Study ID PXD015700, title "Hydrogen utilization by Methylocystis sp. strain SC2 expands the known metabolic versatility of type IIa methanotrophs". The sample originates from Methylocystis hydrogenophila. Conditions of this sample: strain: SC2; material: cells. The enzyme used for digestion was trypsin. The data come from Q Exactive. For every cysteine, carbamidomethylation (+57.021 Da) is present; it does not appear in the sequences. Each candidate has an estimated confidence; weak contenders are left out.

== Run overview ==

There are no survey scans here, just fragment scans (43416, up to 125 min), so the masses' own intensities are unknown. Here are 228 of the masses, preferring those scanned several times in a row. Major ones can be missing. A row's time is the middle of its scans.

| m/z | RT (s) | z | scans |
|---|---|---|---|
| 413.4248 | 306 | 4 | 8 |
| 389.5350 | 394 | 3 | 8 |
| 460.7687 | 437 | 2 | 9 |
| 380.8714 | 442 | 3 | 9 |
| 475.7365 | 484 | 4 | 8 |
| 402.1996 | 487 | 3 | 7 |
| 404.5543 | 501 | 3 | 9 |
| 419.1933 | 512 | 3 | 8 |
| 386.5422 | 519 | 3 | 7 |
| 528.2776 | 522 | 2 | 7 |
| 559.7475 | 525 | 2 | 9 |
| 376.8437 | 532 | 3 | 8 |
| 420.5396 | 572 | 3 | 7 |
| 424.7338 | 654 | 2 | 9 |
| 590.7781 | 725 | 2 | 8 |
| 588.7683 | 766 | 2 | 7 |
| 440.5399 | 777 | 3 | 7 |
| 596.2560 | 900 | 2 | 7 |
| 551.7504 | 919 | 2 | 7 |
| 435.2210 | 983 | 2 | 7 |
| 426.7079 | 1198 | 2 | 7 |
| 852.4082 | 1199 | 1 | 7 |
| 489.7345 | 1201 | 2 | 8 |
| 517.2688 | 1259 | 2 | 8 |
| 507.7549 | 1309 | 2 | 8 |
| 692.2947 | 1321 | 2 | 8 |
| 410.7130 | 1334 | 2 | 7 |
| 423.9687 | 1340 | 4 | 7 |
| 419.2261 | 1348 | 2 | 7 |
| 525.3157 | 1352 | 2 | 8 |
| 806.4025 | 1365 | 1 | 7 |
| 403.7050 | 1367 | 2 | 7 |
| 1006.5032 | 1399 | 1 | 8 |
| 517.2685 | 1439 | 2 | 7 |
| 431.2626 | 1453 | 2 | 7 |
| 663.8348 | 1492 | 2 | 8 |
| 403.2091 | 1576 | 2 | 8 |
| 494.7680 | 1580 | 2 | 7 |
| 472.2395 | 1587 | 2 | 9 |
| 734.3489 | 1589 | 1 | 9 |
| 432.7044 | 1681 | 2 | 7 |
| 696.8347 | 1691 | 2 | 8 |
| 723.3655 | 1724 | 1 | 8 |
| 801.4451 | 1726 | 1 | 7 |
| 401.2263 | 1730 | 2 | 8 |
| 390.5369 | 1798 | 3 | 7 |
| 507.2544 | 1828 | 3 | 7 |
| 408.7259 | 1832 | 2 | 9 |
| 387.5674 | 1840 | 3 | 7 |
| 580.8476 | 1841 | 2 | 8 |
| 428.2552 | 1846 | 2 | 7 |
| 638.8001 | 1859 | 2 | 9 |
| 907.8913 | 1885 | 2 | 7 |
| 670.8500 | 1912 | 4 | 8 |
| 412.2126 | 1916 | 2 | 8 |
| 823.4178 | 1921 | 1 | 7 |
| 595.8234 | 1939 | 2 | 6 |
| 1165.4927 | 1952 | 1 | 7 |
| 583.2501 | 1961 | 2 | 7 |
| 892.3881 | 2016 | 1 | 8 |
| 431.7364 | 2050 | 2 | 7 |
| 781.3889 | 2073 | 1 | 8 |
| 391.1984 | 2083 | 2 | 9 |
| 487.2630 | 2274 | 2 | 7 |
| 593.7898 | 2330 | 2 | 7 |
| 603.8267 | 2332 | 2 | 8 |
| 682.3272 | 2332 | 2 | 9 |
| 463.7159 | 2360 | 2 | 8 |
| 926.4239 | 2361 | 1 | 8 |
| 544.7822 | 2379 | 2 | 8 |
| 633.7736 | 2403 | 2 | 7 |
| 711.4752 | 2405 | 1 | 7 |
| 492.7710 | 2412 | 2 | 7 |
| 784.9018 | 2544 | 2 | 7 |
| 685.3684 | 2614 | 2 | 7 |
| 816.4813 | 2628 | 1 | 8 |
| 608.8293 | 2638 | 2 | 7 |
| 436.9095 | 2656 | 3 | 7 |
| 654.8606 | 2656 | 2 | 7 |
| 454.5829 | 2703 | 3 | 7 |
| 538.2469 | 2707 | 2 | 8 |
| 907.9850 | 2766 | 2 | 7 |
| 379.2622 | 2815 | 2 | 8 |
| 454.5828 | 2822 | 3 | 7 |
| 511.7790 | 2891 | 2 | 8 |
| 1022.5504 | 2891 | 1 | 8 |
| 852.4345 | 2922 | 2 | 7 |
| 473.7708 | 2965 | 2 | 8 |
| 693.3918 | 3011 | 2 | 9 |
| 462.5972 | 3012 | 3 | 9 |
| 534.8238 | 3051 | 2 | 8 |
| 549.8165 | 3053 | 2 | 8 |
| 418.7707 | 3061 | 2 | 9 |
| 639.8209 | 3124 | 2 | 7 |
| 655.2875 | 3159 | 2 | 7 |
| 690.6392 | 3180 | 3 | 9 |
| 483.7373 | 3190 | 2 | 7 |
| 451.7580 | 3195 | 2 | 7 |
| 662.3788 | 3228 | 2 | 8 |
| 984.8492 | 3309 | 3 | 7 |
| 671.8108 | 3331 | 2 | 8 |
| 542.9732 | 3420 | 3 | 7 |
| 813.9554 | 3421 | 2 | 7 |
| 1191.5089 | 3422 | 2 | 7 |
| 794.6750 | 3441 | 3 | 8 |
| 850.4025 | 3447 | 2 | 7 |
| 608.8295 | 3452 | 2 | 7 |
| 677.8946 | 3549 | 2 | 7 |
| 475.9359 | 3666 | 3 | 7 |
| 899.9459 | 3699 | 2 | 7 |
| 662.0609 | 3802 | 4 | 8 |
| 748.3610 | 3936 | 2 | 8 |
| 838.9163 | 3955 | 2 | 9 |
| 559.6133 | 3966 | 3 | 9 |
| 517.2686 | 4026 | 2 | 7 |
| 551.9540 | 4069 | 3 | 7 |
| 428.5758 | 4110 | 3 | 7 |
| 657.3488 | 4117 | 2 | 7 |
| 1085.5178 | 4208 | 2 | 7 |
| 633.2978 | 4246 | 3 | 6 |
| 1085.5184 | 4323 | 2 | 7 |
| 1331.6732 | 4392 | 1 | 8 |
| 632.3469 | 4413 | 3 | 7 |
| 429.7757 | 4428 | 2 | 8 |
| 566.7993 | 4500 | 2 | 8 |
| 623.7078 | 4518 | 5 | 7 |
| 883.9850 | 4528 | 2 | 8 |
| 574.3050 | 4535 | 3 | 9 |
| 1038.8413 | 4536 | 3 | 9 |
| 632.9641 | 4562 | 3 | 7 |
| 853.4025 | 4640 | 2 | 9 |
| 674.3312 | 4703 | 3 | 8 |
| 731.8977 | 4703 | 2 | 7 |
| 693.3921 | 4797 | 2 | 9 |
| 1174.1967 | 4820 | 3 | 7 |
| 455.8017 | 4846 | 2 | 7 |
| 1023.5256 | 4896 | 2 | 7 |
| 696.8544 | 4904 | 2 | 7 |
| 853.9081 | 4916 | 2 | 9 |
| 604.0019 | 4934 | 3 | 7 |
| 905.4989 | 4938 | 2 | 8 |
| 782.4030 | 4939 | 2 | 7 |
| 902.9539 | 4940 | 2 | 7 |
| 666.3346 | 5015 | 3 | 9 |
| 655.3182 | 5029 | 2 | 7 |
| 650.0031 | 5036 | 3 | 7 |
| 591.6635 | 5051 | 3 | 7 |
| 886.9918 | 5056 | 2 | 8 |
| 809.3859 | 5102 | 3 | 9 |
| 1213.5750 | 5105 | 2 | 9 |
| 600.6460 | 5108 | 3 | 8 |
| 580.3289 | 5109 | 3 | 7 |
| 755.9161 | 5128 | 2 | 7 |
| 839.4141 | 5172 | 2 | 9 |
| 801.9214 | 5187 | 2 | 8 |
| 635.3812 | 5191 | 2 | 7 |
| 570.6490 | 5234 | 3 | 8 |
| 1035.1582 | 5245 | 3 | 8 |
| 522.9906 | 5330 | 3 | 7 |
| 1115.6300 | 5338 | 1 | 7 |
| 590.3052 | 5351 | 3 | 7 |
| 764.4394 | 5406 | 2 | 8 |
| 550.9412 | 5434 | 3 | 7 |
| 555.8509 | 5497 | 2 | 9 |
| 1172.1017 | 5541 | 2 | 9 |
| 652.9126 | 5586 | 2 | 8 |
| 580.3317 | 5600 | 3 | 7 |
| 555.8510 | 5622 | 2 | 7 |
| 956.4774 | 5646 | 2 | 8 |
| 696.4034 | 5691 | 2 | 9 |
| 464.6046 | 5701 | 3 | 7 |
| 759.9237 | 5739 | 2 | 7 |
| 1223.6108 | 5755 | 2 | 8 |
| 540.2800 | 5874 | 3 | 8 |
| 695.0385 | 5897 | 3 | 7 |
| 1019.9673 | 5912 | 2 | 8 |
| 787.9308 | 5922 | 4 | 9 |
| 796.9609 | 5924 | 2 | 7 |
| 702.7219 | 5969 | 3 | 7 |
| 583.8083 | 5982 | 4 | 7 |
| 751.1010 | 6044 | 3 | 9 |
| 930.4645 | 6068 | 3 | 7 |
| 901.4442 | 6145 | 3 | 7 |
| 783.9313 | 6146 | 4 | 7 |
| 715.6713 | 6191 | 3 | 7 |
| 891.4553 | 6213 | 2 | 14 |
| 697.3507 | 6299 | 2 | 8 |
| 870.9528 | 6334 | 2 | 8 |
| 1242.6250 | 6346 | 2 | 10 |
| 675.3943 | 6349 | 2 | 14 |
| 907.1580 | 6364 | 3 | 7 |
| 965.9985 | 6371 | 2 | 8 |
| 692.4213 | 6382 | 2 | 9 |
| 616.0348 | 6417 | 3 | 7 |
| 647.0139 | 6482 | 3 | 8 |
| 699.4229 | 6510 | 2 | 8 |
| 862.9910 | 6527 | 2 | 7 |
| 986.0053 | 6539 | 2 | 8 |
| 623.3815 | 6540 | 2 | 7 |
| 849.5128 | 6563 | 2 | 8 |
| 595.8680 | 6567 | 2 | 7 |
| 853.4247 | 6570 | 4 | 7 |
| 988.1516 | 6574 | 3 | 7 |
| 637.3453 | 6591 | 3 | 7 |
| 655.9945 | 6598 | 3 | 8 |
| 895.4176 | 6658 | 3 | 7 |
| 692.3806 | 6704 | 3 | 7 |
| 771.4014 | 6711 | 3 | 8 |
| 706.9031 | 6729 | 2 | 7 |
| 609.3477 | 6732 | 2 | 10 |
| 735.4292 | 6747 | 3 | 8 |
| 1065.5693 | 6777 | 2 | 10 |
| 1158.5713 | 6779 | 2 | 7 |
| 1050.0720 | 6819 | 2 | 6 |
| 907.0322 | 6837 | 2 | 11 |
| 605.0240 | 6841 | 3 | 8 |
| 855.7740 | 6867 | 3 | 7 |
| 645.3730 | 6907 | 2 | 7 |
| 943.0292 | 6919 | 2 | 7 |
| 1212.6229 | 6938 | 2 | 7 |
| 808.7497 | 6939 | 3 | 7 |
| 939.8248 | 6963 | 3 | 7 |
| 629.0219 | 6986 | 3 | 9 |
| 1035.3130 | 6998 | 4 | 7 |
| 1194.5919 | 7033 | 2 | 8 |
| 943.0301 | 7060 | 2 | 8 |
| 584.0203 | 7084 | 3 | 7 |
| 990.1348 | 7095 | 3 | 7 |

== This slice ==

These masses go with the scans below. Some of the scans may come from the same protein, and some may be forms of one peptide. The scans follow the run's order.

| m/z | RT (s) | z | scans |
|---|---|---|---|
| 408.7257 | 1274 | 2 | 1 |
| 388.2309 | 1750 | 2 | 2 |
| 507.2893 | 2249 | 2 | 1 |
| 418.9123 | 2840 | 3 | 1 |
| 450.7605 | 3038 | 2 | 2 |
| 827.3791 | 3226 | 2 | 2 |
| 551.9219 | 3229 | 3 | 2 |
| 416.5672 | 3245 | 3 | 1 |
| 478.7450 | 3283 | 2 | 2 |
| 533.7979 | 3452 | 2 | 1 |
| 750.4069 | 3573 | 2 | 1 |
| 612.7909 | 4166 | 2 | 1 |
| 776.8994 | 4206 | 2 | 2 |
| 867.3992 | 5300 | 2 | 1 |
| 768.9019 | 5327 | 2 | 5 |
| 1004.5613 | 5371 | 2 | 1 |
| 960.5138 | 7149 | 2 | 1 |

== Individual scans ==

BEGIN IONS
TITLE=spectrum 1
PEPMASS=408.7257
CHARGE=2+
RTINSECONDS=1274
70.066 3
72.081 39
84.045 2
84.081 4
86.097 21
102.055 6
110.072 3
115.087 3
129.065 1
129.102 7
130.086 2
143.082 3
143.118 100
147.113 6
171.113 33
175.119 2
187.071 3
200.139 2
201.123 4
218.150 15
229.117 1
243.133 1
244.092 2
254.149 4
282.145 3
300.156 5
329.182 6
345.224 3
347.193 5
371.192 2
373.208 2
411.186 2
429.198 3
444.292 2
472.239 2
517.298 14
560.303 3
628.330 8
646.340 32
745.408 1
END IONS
Suggested sequence: AVEGIEAK, 99%
Protein: Alanine--tRNA ligase (alaS, A0A3G8M7W0, Methylocystis rosea)
What each peak is:
ion	m/z
imm. V	72.081
imm. E-H2O	84.045
imm. K-NH3	84.081
imm. L/I	86.097
imm. E	102.055
y1-H2O	129.102
y1-NH3	130.086
a2	143.118
y1	147.113
b2	171.113
internal-EG	187.071
y2-H2O	200.139
y2-NH3	201.123
y2	218.150
internal-VE	229.117
internal-IE	243.133
b3-H2O	282.145
b3	300.156
y3-H2O	329.182
y3	347.193
internal-GIEA	371.192
y7++	373.208
internal-EGIE	429.198
y5	517.298
y6-H2O	628.330
y6	646.340
y7	745.408

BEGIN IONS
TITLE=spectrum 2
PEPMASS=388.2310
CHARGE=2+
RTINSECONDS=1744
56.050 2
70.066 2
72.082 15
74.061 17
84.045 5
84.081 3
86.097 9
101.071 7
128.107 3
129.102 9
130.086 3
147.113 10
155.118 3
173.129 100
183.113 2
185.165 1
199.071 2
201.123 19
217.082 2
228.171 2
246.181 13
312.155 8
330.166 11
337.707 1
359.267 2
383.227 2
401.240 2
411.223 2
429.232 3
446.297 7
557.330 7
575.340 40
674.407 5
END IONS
Suggested sequence: TVESIVK, 99%
Protein: NAD(P) transhydrogenase subunit beta (F7D13_11045, A0ABX6EJF4, Methylocystis rosea)
What each peak is:
ion	m/z
imm. V	72.082
a1	74.061
imm. E-H2O	84.045
imm. K-NH3	84.081
imm. L/I	86.097
y1-H2O	129.102
y1-NH3	130.086
y1	147.113
a2	173.129
b2-H2O	183.113
internal-ES-H2O	199.071
b2	201.123
internal-ES	217.082
y2-H2O	228.171
y2	246.181
b3-H2O	312.155
b3	330.166
y6++	337.707
y3	359.267
internal-VESI	429.232
y4	446.297
y5-H2O	557.330
y5	575.340
y6	674.407

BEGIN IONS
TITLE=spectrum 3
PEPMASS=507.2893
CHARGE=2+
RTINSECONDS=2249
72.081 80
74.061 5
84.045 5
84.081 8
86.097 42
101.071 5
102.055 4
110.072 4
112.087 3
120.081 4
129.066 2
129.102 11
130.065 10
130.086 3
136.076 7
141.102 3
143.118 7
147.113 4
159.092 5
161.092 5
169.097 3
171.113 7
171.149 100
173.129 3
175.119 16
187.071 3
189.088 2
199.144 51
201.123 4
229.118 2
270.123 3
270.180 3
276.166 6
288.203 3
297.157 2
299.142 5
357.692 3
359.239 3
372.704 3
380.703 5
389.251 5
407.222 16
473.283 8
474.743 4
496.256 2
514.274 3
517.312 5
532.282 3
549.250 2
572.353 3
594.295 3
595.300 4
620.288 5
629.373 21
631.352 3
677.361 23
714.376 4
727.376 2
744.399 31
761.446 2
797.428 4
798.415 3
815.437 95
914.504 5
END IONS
Suggested sequence: VVADGVNALR, 99%
Protein: Fe-S cluster assembly ATPase SufC (sufC, A0ABX6EET5, Methylocystis rosea)
What each peak is:
ion	m/z
imm. V	72.081
imm. L/I	86.097
imm. R-NH3	112.087
internal-VA-CO	143.118
internal-VA	171.113
a2	171.149
y1	175.119
internal-AD	187.071
b2	199.144
b3	270.180
y2	288.203
y3	359.239
y7++	372.704
y4	473.283
y5	572.353
y6	629.373
y7-NH3	727.376
y7	744.399
y8-H2O	797.428
y8-NH3	798.415
y8	815.437
y9	914.504

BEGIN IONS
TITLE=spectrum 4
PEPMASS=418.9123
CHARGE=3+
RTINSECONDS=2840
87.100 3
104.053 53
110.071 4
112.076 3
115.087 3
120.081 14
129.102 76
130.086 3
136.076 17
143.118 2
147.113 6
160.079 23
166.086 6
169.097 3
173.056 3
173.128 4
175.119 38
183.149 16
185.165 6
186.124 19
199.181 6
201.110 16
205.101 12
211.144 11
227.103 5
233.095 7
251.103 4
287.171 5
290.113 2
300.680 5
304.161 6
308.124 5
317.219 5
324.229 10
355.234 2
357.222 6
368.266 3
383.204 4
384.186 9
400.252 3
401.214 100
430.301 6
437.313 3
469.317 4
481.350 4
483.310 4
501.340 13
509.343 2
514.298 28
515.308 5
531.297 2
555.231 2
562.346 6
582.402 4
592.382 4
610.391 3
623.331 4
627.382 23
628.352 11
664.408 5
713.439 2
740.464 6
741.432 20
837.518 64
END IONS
Suggested sequence: MTGKPILLPER, 99%
Protein: NAD(P) transhydrogenase subunit beta (F7D13_11045, A0ABX6EJF4, Methylocystis rosea)
What each peak is:
ion	m/z
imm. M	104.053
y1	175.119
internal-PI-CO	183.149
internal-GK	186.124
y3++	201.110
a2	205.101
internal-PI	211.144
internal-PE	227.103
b2	233.095
internal-TGK	287.171
b3	290.113
y2	304.161
internal-PIL	324.229
y3-H2O	383.204
y3-NH3	384.186
y3	401.214
internal-PILL	437.313
y8++	483.310
y4	514.298
y10++	562.346
y5	627.382
b6	628.352
a7	713.439
y6	740.464
b7	741.432
y7	837.518

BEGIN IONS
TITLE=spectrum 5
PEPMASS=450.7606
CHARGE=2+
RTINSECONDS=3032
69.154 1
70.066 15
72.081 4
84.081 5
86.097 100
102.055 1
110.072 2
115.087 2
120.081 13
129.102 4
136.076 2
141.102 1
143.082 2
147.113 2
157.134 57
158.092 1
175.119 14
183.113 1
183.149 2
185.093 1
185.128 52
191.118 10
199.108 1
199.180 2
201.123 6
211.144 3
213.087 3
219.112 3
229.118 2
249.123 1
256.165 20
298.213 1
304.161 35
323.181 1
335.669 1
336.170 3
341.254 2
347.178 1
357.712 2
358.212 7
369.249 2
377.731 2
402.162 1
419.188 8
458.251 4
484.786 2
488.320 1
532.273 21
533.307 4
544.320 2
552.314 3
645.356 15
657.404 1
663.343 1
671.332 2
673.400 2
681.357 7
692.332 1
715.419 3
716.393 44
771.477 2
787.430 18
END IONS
Suggested sequence: LAALLDER, 99%
Protein: Alanine--tRNA ligase (alaS, A0A3G8M7W0, Methylocystis rosea)
What each peak is:
ion	m/z
imm. L/I	86.097
imm. E	102.055
internal-AA-CO	115.087
internal-AA	143.082
a2	157.134
y1-NH3	158.092
y1	175.119
b2	185.128
internal-LD-CO	201.123
internal-LD	229.118
b3	256.165
internal-ALL	298.213
y2	304.161
y5++	323.181
a4	341.254
b4	369.249
y3-NH3	402.162
y3	419.188
y4	532.273
y5	645.356
y6	716.393
y7	787.430

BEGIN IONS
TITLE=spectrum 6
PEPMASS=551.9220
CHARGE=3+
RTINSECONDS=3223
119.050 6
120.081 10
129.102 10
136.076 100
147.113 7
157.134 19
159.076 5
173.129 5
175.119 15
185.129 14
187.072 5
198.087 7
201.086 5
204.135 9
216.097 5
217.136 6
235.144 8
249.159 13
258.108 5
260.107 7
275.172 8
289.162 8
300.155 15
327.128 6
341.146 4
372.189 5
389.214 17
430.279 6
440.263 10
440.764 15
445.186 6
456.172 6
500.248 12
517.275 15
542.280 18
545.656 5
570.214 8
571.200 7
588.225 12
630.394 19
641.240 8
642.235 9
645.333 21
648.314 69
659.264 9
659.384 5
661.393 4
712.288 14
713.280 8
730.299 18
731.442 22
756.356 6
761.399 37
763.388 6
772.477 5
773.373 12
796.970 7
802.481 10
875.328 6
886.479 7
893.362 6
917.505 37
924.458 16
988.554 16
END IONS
Suggested sequence: QGSAEDAAYIMQNAGK, 98%
Protein: NAD(P) transhydrogenase subunit beta (F7D13_11045, A0ABX6EJF4, Methylocystis rosea)
What each peak is:
ion	m/z
y1-H2O	129.102
imm. Y	136.076
y1	147.113
internal-SA	159.076
internal-DA	187.072
internal-GSA-H2O	198.087
internal-AE	201.086
y2	204.135
internal-GSA	216.097
internal-DAA	258.108
internal-MQ	260.107
y3	275.172
b4-NH3	327.128
y4-NH3	372.189
y4	389.214
internal-MQNA	445.186
b5-NH3	456.172
y5-NH3	500.248
y5	517.275
b6-H2O	570.214
b6-NH3	571.200
b6	588.225
b7-NH3	642.235
y6	648.314
b7	659.264
b8-H2O	712.288
b8-NH3	713.280
b8	730.299
y7	761.399
b9	893.362
y8	924.458

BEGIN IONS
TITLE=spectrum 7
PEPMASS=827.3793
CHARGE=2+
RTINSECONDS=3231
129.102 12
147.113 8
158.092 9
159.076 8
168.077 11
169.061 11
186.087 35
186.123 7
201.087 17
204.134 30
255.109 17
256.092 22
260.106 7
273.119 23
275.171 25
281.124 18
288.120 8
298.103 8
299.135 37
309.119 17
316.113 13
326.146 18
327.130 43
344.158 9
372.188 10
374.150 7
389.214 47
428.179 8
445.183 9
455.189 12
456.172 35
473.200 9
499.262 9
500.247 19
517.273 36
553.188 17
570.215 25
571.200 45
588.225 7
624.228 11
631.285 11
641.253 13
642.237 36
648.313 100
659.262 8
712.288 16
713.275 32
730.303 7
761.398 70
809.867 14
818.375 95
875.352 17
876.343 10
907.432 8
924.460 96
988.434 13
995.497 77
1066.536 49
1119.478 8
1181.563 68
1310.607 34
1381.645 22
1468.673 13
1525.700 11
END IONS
The same neutral mass as scan 6, at another charge and at about the same time. The peaks in common include scan 6's y1, y2, y3, y4, y5, y6, y7 and y8.
Suggested sequence: QGSAEDAAYIMQNAGK, 99%
Protein: NAD(P) transhydrogenase subunit beta (F7D13_11045, A0ABX6EJF4, Methylocystis rosea)
What each peak is:
ion	m/z
y1-H2O	129.102
y1	147.113
a2	158.092
internal-SA	159.076
b2-H2O	168.077
b2-NH3	169.061
b2	186.087
y2-H2O	186.123
internal-AE	201.087
y2	204.134
b3-H2O	255.109
b3-NH3	256.092
internal-MQ	260.106
b3	273.119
y3	275.171
internal-SAE	288.120
internal-AED-H2O	298.103
internal-AED	316.113
b4-H2O	326.146
b4-NH3	327.130
b4	344.158
y4-NH3	372.188
internal-MQN	374.150
y4	389.214
internal-MQNA	445.183
b5-H2O	455.189
b5-NH3	456.172
b5	473.200
y5-NH3	500.247
y5	517.273
b6-H2O	570.215
b6-NH3	571.200
b6	588.225
y6-NH3	631.285
b7-H2O	641.253
b7-NH3	642.237
y6	648.313
b7	659.262
b8-H2O	712.288
b8-NH3	713.275
b8	730.303
y7	761.398
precursor-H2O++	818.375
b9-H2O	875.352
b9-NH3	876.343
y8-NH3	907.432
y8	924.460
b10-H2O	988.434
y9	995.497
y10	1066.536
b11-H2O	1119.478
y11	1181.563
y12	1310.607
y13	1381.645
y14	1468.673
y15	1525.700

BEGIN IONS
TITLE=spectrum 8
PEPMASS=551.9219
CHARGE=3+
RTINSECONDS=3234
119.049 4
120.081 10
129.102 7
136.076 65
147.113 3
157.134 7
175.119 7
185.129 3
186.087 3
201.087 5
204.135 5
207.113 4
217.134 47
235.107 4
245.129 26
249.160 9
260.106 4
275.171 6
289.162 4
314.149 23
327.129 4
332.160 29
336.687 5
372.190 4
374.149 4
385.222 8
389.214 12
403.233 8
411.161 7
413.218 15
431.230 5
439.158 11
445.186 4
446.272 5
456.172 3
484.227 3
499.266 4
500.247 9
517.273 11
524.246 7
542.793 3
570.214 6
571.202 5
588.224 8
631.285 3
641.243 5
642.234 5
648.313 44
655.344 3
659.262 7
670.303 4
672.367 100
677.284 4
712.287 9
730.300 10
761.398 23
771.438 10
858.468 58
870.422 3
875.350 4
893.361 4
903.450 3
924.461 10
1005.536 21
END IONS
The same neutral mass as scan 7, at another charge and at about the same time. The peaks in common include that scan's y1, y2, y3, y4, y5, y6, y7 and y8.
Suggested sequence: QGSAEDAAYIMQNAGK, 99%
Protein: NAD(P) transhydrogenase subunit beta (F7D13_11045, A0ABX6EJF4, Methylocystis rosea)
What each peak is:
ion	m/z
y1-H2O	129.102
imm. Y	136.076
y1	147.113
b2	186.087
y2	204.135
y3	275.171
b4-NH3	327.129
y4-NH3	372.190
internal-MQN	374.149
y4	389.214
internal-MQNA	445.186
b5-NH3	456.172
y5-NH3	500.247
y5	517.273
b6-H2O	570.214
b6-NH3	571.202
b6	588.224
y6-NH3	631.285
b7-NH3	642.234
y6	648.313
b7	659.262
b8-H2O	712.287
b8	730.300
y7	761.398
b9-H2O	875.350
b9	893.361
y8	924.461

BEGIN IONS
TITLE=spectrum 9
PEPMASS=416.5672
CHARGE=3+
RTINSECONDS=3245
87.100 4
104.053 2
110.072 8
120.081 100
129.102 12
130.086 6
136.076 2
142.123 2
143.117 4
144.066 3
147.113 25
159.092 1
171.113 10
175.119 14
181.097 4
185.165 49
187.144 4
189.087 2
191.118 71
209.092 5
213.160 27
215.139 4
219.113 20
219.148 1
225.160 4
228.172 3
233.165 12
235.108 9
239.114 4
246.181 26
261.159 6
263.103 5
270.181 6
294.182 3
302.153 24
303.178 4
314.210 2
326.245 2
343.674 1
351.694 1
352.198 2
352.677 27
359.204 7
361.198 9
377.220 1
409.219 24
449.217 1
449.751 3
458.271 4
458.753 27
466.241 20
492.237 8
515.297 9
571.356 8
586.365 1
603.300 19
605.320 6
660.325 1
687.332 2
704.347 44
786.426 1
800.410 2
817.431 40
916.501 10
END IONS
Suggested sequence: AFIVITHYQR, 99%
Protein: Fe-S cluster assembly ATPase SufC (sufC, A0ABX6EET5, Methylocystis rosea)
What each peak is:
ion	m/z
imm. H	110.072
imm. F	120.081
imm. Y	136.076
y1	175.119
internal-IV-CO	185.165
internal-IT-CO	187.144
a2	191.118
internal-IV	213.160
internal-IT	215.139
b2	219.113
internal-FI-CO	233.165
internal-TH	239.114
internal-FI	261.159
y4++	302.153
y2	303.178
internal-VIT	314.210
internal-IVI	326.245
y5-H2O++	343.674
internal-ITH	352.198
y5++	352.677
y6++	409.219
y3-NH3	449.217
y7-H2O++	449.751
y7++	458.753
y3	466.241
y8++	515.297
y4	603.300
y5	704.347
y6-NH3	800.410
y6	817.431
y7	916.501

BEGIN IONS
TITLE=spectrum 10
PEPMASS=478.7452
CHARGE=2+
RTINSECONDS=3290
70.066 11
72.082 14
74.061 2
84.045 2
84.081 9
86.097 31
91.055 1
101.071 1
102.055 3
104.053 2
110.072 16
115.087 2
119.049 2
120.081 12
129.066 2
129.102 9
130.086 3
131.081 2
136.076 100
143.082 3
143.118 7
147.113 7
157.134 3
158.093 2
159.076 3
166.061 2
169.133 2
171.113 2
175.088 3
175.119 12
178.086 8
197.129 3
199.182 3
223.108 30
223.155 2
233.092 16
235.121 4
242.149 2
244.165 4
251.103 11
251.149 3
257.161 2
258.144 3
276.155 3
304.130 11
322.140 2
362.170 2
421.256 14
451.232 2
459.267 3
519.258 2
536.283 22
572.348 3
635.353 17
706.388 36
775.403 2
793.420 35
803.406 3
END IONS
Suggested sequence: YSAVDFVR, 99%
Protein: Alanine--tRNA ligase (alaS, A0A3G8M7W0, Methylocystis rosea)
What each peak is:
ion	m/z
imm. V	72.082
imm. F	120.081
internal-SA-CO	131.081
imm. Y	136.076
internal-AV-CO	143.118
y1-NH3	158.093
internal-SA	159.076
internal-AV	171.113
y1	175.119
a2	223.108
b2-H2O	233.092
b2	251.103
y2-NH3	257.161
internal-SAV	258.144
b3-H2O	304.130
b3	322.140
internal-VDF	362.170
y3	421.256
y4-NH3	519.258
y4	536.283
y5	635.353
y6	706.388
y7-H2O	775.403
y7	793.420

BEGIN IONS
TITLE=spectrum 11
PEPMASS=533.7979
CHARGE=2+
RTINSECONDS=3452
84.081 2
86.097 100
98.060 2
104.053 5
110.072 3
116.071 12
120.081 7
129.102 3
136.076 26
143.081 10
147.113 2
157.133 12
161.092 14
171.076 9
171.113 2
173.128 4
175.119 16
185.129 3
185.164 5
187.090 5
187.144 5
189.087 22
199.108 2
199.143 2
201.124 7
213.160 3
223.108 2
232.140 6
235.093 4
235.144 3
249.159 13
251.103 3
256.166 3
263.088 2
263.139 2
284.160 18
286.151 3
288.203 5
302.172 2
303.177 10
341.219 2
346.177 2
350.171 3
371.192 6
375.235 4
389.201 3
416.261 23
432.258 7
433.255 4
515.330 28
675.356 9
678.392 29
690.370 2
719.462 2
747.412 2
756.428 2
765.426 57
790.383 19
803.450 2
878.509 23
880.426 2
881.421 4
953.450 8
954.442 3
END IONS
Suggested sequence: STLSYVIAGR, 99%
Protein: Fe-S cluster assembly ATPase SufC (sufC, A0ABX6EET5, Methylocystis rosea)
What each peak is:
ion	m/z
imm. L/I	86.097
imm. Y	136.076
internal-IA-CO	157.133
a2	161.092
b2-H2O	171.076
internal-LS-CO	173.128
y1	175.119
internal-IA	185.129
internal-VI-CO	185.164
b2	189.087
internal-LS	201.124
internal-VI	213.160
internal-SY-CO	223.108
y2	232.140
internal-YV-CO	235.144
internal-SY	251.103
internal-YV	263.139
b3-H2O	284.160
y3-NH3	286.151
b3	302.172
y3	303.177
internal-VIAG	341.219
internal-SYV	350.171
b4-H2O	371.192
b4	389.201
y4	416.261
y5	515.330
y6	678.392
y7-H2O	747.412
y7	765.426
y8	878.509

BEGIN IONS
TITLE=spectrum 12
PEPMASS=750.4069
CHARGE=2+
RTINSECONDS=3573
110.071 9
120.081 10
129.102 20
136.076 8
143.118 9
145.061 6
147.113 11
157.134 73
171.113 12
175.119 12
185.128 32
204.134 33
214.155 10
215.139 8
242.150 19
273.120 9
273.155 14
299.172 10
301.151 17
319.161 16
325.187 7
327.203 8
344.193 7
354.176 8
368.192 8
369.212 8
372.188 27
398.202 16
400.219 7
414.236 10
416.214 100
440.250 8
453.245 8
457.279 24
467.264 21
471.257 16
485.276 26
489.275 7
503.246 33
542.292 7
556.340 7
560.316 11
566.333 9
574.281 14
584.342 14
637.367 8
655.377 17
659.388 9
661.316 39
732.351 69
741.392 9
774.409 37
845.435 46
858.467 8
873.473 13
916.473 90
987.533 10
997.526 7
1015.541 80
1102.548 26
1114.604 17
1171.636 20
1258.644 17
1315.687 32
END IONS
Suggested sequence: AIGSGVVAIASASPDGK, 99%
Protein: Alanine--tRNA ligase (alaS, A0A3G8M7W0, Methylocystis rosea)
What each peak is:
ion	m/z
y1-H2O	129.102
internal-IG-CO	143.118
internal-GS	145.061
y1	147.113
a2	157.134
internal-IG	171.113
b2	185.128
y2	204.134
a3	214.155
b3	242.150
y3-H2O	301.151
y3	319.161
internal-GVVA	327.203
b5-H2O	368.192
y4-H2O	398.202
y4	416.214
a6	457.279
b6-H2O	467.264
b6	485.276
y5	503.246
b7-H2O	566.333
y6	574.281
b7	584.342
b8-H2O	637.367
b8	655.377
y7	661.316
y8	732.351
y9	845.435
y10	916.473
y11-H2O	997.526
y11	1015.541
y12	1114.604
y13	1171.636
y15	1315.687
Further peaks fit a co-eluting peptide: AGIGVDNVDVAAATAR, charge 2, m/z 750.39; its peaks: y1 175.119, b4 299.172, y5 489.275, y6 560.316, y7 659.388, y8 774.409, y9 873.473, y11 1102.548, y13 1258.644

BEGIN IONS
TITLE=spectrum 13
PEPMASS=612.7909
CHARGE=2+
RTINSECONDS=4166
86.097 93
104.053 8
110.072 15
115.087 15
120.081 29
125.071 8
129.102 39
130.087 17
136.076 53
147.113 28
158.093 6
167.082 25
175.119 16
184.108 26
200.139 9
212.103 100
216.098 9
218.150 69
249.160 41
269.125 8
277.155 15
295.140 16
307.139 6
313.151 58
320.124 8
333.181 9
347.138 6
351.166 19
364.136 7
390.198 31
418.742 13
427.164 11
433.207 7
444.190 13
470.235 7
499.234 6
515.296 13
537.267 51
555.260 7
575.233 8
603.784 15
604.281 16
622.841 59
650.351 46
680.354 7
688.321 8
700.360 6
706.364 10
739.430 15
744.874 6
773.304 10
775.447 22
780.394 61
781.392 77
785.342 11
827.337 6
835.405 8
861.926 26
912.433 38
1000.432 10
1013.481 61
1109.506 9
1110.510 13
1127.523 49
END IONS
Suggested sequence: PNTMMLFGDAK, 99%
Protein: NAD(P) transhydrogenase subunit beta (F7D13_11045, A0ABX6EJF4, Methylocystis rosea)
What each peak is:
ion	m/z
imm. L/I	86.097
imm. M	104.053
imm. F	120.081
y1-H2O	129.102
y1-NH3	130.087
y1	147.113
a2	184.108
y2-H2O	200.139
b2	212.103
internal-NT	216.098
y2	218.150
b3-H2O	295.140
b3	313.151
internal-FGD	320.124
y3	333.181
internal-NTM	347.138
internal-TMM	364.136
y4	390.198
b4-NH3	427.164
internal-LFGD	433.207
b4	444.190
y5	537.267
y10-H2O++	555.260
b5	575.233
precursor-H2O++	603.784
precursor-NH3++	604.281
y6	650.351
b6	688.321
y7	781.392
y8	912.433
y9	1013.481
y10-H2O	1109.506
y10-H2O isotope	1110.510
y10	1127.523

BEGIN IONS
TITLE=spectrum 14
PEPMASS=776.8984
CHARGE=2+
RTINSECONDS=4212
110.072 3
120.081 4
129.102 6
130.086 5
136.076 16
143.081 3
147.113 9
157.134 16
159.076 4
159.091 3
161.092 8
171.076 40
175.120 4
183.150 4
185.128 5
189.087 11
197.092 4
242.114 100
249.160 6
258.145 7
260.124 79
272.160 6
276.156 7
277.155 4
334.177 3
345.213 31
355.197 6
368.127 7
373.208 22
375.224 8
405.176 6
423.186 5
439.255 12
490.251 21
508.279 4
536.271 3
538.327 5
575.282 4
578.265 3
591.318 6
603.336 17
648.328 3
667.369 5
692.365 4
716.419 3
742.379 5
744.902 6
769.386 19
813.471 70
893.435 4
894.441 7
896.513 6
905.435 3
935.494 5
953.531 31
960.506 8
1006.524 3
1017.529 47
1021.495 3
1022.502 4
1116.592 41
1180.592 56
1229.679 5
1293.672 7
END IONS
Suggested sequence: TSAIYGM[+15.9949]PILDVEK, 99%
Protein: NAD(P) transhydrogenase subunit beta (F7D13_11045, A0ABX6EJF4, Methylocystis rosea)
What each peak is:
ion	m/z
y1-H2O	129.102
y1-NH3	130.086
imm. Y	136.076
y1	147.113
internal-AI-CO	157.134
internal-SA	159.076
a2	161.092
b2-H2O	171.076
internal-AI	185.128
b2	189.087
b3-H2O	242.114
internal-IY-CO	249.160
y2-H2O	258.145
b3	260.124
internal-SAI	272.160
y2	276.156
internal-IY	277.155
internal-IYG	334.177
a4	345.213
b4-H2O	355.197
internal-YGM[+15.9949]	368.127
b4	373.208
y3	375.224
internal-PILD	439.255
y4	490.251
a5	508.279
b5	536.271
internal-PILDV	538.327
b6-H2O	575.282
y5	603.336
internal-PILDVE	667.369
y6	716.419
precursor-CH4SO++	744.902
y7	813.471
y8-CH4SO	896.513
y9-CH4SO	953.531
y8	960.506
y9	1017.529
y10-CH4SO	1116.592
y10	1180.592
y11-CH4SO	1229.679
y11	1293.672

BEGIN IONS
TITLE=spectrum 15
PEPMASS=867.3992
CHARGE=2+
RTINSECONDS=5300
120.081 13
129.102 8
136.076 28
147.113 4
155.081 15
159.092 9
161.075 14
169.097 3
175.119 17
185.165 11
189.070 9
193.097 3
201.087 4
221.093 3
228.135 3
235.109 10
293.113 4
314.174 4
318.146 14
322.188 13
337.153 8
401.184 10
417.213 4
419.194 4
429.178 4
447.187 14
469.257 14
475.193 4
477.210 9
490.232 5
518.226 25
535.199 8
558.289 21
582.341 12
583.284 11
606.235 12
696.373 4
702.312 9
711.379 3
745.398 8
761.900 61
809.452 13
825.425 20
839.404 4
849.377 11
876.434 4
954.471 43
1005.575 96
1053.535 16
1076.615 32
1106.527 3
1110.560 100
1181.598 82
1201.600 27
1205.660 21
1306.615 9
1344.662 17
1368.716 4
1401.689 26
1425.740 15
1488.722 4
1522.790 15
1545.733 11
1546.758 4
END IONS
Suggested sequence: GMGSGYAGVENELFFR, 99%
Protein: NAD(P) transhydrogenase subunit beta (F7D13_11045, A0ABX6EJF4, Methylocystis rosea)
What each peak is:
ion	m/z
imm. F	120.081
imm. Y	136.076
a2	161.075
y1	175.119
b2	189.070
internal-GY-CO	193.097
internal-GY	221.093
internal-AGV	228.135
internal-YA	235.109
y2	322.188
y3	469.257
b6-H2O	535.199
y4	582.341
b7-H2O	606.235
y5	711.379
y6	825.425
y7	954.471
y8	1053.535
y9	1110.560
y10	1181.598
y11	1344.662
y12	1401.689
y13	1488.722
y14	1545.733

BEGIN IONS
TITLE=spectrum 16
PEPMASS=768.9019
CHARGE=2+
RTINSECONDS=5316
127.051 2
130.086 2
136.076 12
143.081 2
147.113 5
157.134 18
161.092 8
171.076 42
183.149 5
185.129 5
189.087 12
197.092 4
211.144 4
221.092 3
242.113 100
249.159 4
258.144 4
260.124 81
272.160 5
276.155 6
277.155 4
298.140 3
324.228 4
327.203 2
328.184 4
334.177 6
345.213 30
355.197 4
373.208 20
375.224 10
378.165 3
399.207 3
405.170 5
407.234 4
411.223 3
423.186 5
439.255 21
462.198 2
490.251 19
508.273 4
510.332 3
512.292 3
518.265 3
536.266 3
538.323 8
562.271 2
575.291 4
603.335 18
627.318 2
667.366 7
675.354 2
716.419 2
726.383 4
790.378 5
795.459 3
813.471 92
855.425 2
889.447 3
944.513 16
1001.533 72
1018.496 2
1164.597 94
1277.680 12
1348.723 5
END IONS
Against scan 14, this peptide measures about 15.99 Da lighter. Shared peaks include scan 14's b5, y1, y2, y3, y4, y5, y6 and y7. Moved by the same mass: scan 14's y8 to 944.513, y9 to 1001.533, y10 to 1164.597, y11 to 1277.680.
Suggested sequence: TSAIYGMPILDVEK, 99%
Protein: NAD(P) transhydrogenase subunit beta (F7D13_11045, A0ABX6EJF4, Methylocystis rosea)
What each peak is:
ion	m/z
y1-NH3	130.086
imm. Y	136.076
y1	147.113
internal-AI-CO	157.134
a2	161.092
b2-H2O	171.076
internal-PI-CO	183.149
internal-AI	185.129
b2	189.087
internal-PI	211.144
internal-YG	221.092
b3-H2O	242.113
internal-IY-CO	249.159
y2-H2O	258.144
b3	260.124
internal-SAI	272.160
y2	276.155
internal-IY	277.155
internal-PIL	324.228
internal-LDV	328.184
internal-IYG	334.177
a4	345.213
b4-H2O	355.197
b4	373.208
y3	375.224
internal-GMPI	399.207
internal-PILD	439.255
y4	490.251
a5	508.273
b5-H2O	518.265
b5	536.266
internal-PILDV	538.323
y5	603.335
internal-PILDVE	667.366
y6	716.419
y7-H2O	795.459
y7	813.471
y8	944.513
y9	1001.533
y10	1164.597
y11	1277.680
y12	1348.723

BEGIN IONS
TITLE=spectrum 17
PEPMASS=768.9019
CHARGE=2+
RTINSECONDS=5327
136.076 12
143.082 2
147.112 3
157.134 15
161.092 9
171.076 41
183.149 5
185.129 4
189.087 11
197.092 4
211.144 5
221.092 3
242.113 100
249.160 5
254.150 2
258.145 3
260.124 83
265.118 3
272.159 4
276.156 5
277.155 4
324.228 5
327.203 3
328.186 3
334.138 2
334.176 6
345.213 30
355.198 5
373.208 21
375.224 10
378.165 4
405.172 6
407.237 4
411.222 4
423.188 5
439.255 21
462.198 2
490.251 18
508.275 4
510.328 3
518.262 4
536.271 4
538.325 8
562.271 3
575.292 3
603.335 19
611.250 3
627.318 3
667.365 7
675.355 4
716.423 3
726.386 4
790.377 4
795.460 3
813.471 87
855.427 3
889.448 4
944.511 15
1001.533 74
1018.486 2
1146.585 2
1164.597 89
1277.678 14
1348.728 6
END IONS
The same precursor as scan 16 and at about the same time. The peaks in common include scan 16's y5, y6, y7, y8, y9, y10, y11 and y12.
Suggested sequence: TSAIYGMPILDVEK, 99%
Protein: NAD(P) transhydrogenase subunit beta (F7D13_11045, A0ABX6EJF4, Methylocystis rosea)
What each peak is:
ion	m/z
imm. Y	136.076
y1	147.112
internal-AI-CO	157.134
a2	161.092
b2-H2O	171.076
internal-PI-CO	183.149
internal-AI	185.129
b2	189.087
internal-PI	211.144
internal-YG	221.092
b3-H2O	242.113
internal-IY-CO	249.160
internal-SAI-H2O	254.150
y2-H2O	258.145
b3	260.124
internal-SAI	272.159
y2	276.156
internal-IY	277.155
internal-PIL	324.228
internal-LDV	328.186
internal-IYG	334.176
a4	345.213
b4-H2O	355.198
b4	373.208
y3	375.224
y7++	407.237
internal-PILD	439.255
y4	490.251
a5	508.275
b5-H2O	518.262
b5	536.271
internal-PILDV	538.325
y5	603.335
internal-PILDVE	667.365
y6	716.423
y7-H2O	795.460
y7	813.471
y8	944.511
y9	1001.533
y10-H2O	1146.585
y10	1164.597
y11	1277.678
y12	1348.728

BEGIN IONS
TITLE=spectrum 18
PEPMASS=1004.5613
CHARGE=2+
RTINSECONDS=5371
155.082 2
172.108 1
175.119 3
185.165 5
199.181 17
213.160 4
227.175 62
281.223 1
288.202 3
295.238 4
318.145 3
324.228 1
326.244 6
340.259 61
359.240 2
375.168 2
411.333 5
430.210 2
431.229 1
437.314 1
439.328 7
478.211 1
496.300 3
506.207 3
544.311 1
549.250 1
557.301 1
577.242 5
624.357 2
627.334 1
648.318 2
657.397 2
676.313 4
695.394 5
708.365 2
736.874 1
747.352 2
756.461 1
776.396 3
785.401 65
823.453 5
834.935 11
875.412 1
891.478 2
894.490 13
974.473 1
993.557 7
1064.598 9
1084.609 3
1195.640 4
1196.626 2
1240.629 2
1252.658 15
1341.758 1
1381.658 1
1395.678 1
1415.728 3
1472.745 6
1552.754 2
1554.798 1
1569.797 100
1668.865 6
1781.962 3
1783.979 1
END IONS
Suggested sequence: IIIVPGYGMAVAQAQHALR, 99%
Protein: NAD(P) transhydrogenase subunit beta (F7D13_11045, A0ABX6EJF4, Methylocystis rosea)
What each peak is:
ion	m/z
internal-PG	155.082
y1	175.119
internal-IV-CO	185.165
a2	199.181
internal-IV	213.160
b2	227.175
y2	288.202
internal-PGY	318.145
internal-IIV	326.244
b3	340.259
y3	359.240
internal-PGYG	375.168
a4	411.333
b4	439.328
y4	496.300
internal-PGYGM	506.207
internal-PGYGMA	577.242
y5	624.357
y6	695.394
y13++	708.365
y14++	736.874
b7	756.461
y15++	785.401
y7	823.453
y16++	834.935
y17++	891.478
y8	894.490
y9	993.557
y10	1064.598
y11	1195.640
y12	1252.658
y13	1415.728
y14	1472.745
y15	1569.797
y16	1668.865
y17	1781.962

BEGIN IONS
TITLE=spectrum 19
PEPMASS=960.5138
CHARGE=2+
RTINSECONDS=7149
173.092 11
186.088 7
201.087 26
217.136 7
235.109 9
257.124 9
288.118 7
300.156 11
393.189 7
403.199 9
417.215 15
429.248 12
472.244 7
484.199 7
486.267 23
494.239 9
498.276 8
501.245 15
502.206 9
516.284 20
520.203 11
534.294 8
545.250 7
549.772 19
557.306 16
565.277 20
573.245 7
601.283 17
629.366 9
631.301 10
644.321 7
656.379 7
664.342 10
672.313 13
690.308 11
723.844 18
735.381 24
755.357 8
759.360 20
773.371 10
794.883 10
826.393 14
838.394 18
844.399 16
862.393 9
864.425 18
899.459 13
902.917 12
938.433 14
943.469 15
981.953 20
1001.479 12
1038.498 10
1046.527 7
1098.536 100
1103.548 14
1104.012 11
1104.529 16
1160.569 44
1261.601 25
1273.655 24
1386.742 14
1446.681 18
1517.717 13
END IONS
Suggested sequence: SFISVILGGFGGEVAGPAGGK, 99%
Protein: NAD(P) transhydrogenase subunit beta (F7D13_11045, A0ABX6EJF4, Methylocystis rosea)
What each peak is:
ion	m/z
internal-AGG	186.088
b2	235.109
internal-EVA	300.156
b4-H2O	417.215
y5	429.248
y6	486.267
b5-H2O	516.284
b5	534.294
y7	557.306
b6-H2O	629.366
y8	656.379
y11	899.459
y12	1046.527
y13	1103.548
y14	1160.569
y15	1273.655
y16	1386.742

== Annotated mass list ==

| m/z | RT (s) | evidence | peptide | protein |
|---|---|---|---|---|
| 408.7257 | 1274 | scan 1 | AVEGIEAK | alaS |
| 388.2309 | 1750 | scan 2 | TVESIVK | NAD(P) transhydrogenase subunit beta (A0ABX6EJF4) |
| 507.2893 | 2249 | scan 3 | VVADGVNALR | sufC |
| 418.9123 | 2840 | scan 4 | MTGKPILLPER | NAD(P) transhydrogenase subunit beta (A0ABX6EJF4) |
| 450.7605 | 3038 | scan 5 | LAALLDER | alaS |
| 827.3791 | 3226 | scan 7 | QGSAEDAAYIMQNAGK | NAD(P) transhydrogenase subunit beta (A0ABX6EJF4) |
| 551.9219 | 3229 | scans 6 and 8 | QGSAEDAAYIMQNAGK | NAD(P) transhydrogenase subunit beta (A0ABX6EJF4) |
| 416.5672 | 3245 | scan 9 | AFIVITHYQR | sufC |
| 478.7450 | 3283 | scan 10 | YSAVDFVR | alaS |
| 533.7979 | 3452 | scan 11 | STLSYVIAGR | sufC |
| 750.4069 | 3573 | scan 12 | AIGSGVVAIASASPDGK | alaS |
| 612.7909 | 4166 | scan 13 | PNTMMLFGDAK | NAD(P) transhydrogenase subunit beta (A0ABX6EJF4) |
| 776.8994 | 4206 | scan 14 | TSAIYGM[+15.9949]PILDVEK | NAD(P) transhydrogenase subunit beta (A0ABX6EJF4) |
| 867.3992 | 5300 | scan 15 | GMGSGYAGVENELFFR | NAD(P) transhydrogenase subunit beta (A0ABX6EJF4) |
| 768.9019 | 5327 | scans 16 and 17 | TSAIYGMPILDVEK | NAD(P) transhydrogenase subunit beta (A0ABX6EJF4) |
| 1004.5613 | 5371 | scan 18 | IIIVPGYGMAVAQAQHALR | NAD(P) transhydrogenase subunit beta (A0ABX6EJF4) |
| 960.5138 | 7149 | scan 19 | SFISVILGGFGGEVAGPAGGK | NAD(P) transhydrogenase subunit beta (A0ABX6EJF4) |

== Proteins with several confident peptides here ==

- Scans 1, 5, 10 and 12: 4 peptides of Alanine--tRNA ligase (alaS, A0A3G8M7W0, Methylocystis rosea). These scans cover residues 740-747, 787-794, 806-822 and 837-844 of its 890 residues.
- Scans 2, 4, 6, 7, 8, 13, 14, 15, 16, 17, 18 and 19: 8 peptides of NAD(P) transhydrogenase subunit beta (F7D13_11045, A0ABX6EJF4, Methylocystis rosea). These scans cover residues 155-165, 267-287, 294-328, 404-417, 427-453 and 455-461 of its 465 residues.
- Scans 3, 9 and 11: 3 peptides of Fe-S cluster assembly ATPase SufC (sufC, A0ABX6EET5, Methylocystis rosea). These scans cover residues 41-50, 183-192 and 197-206 of its 250 residues.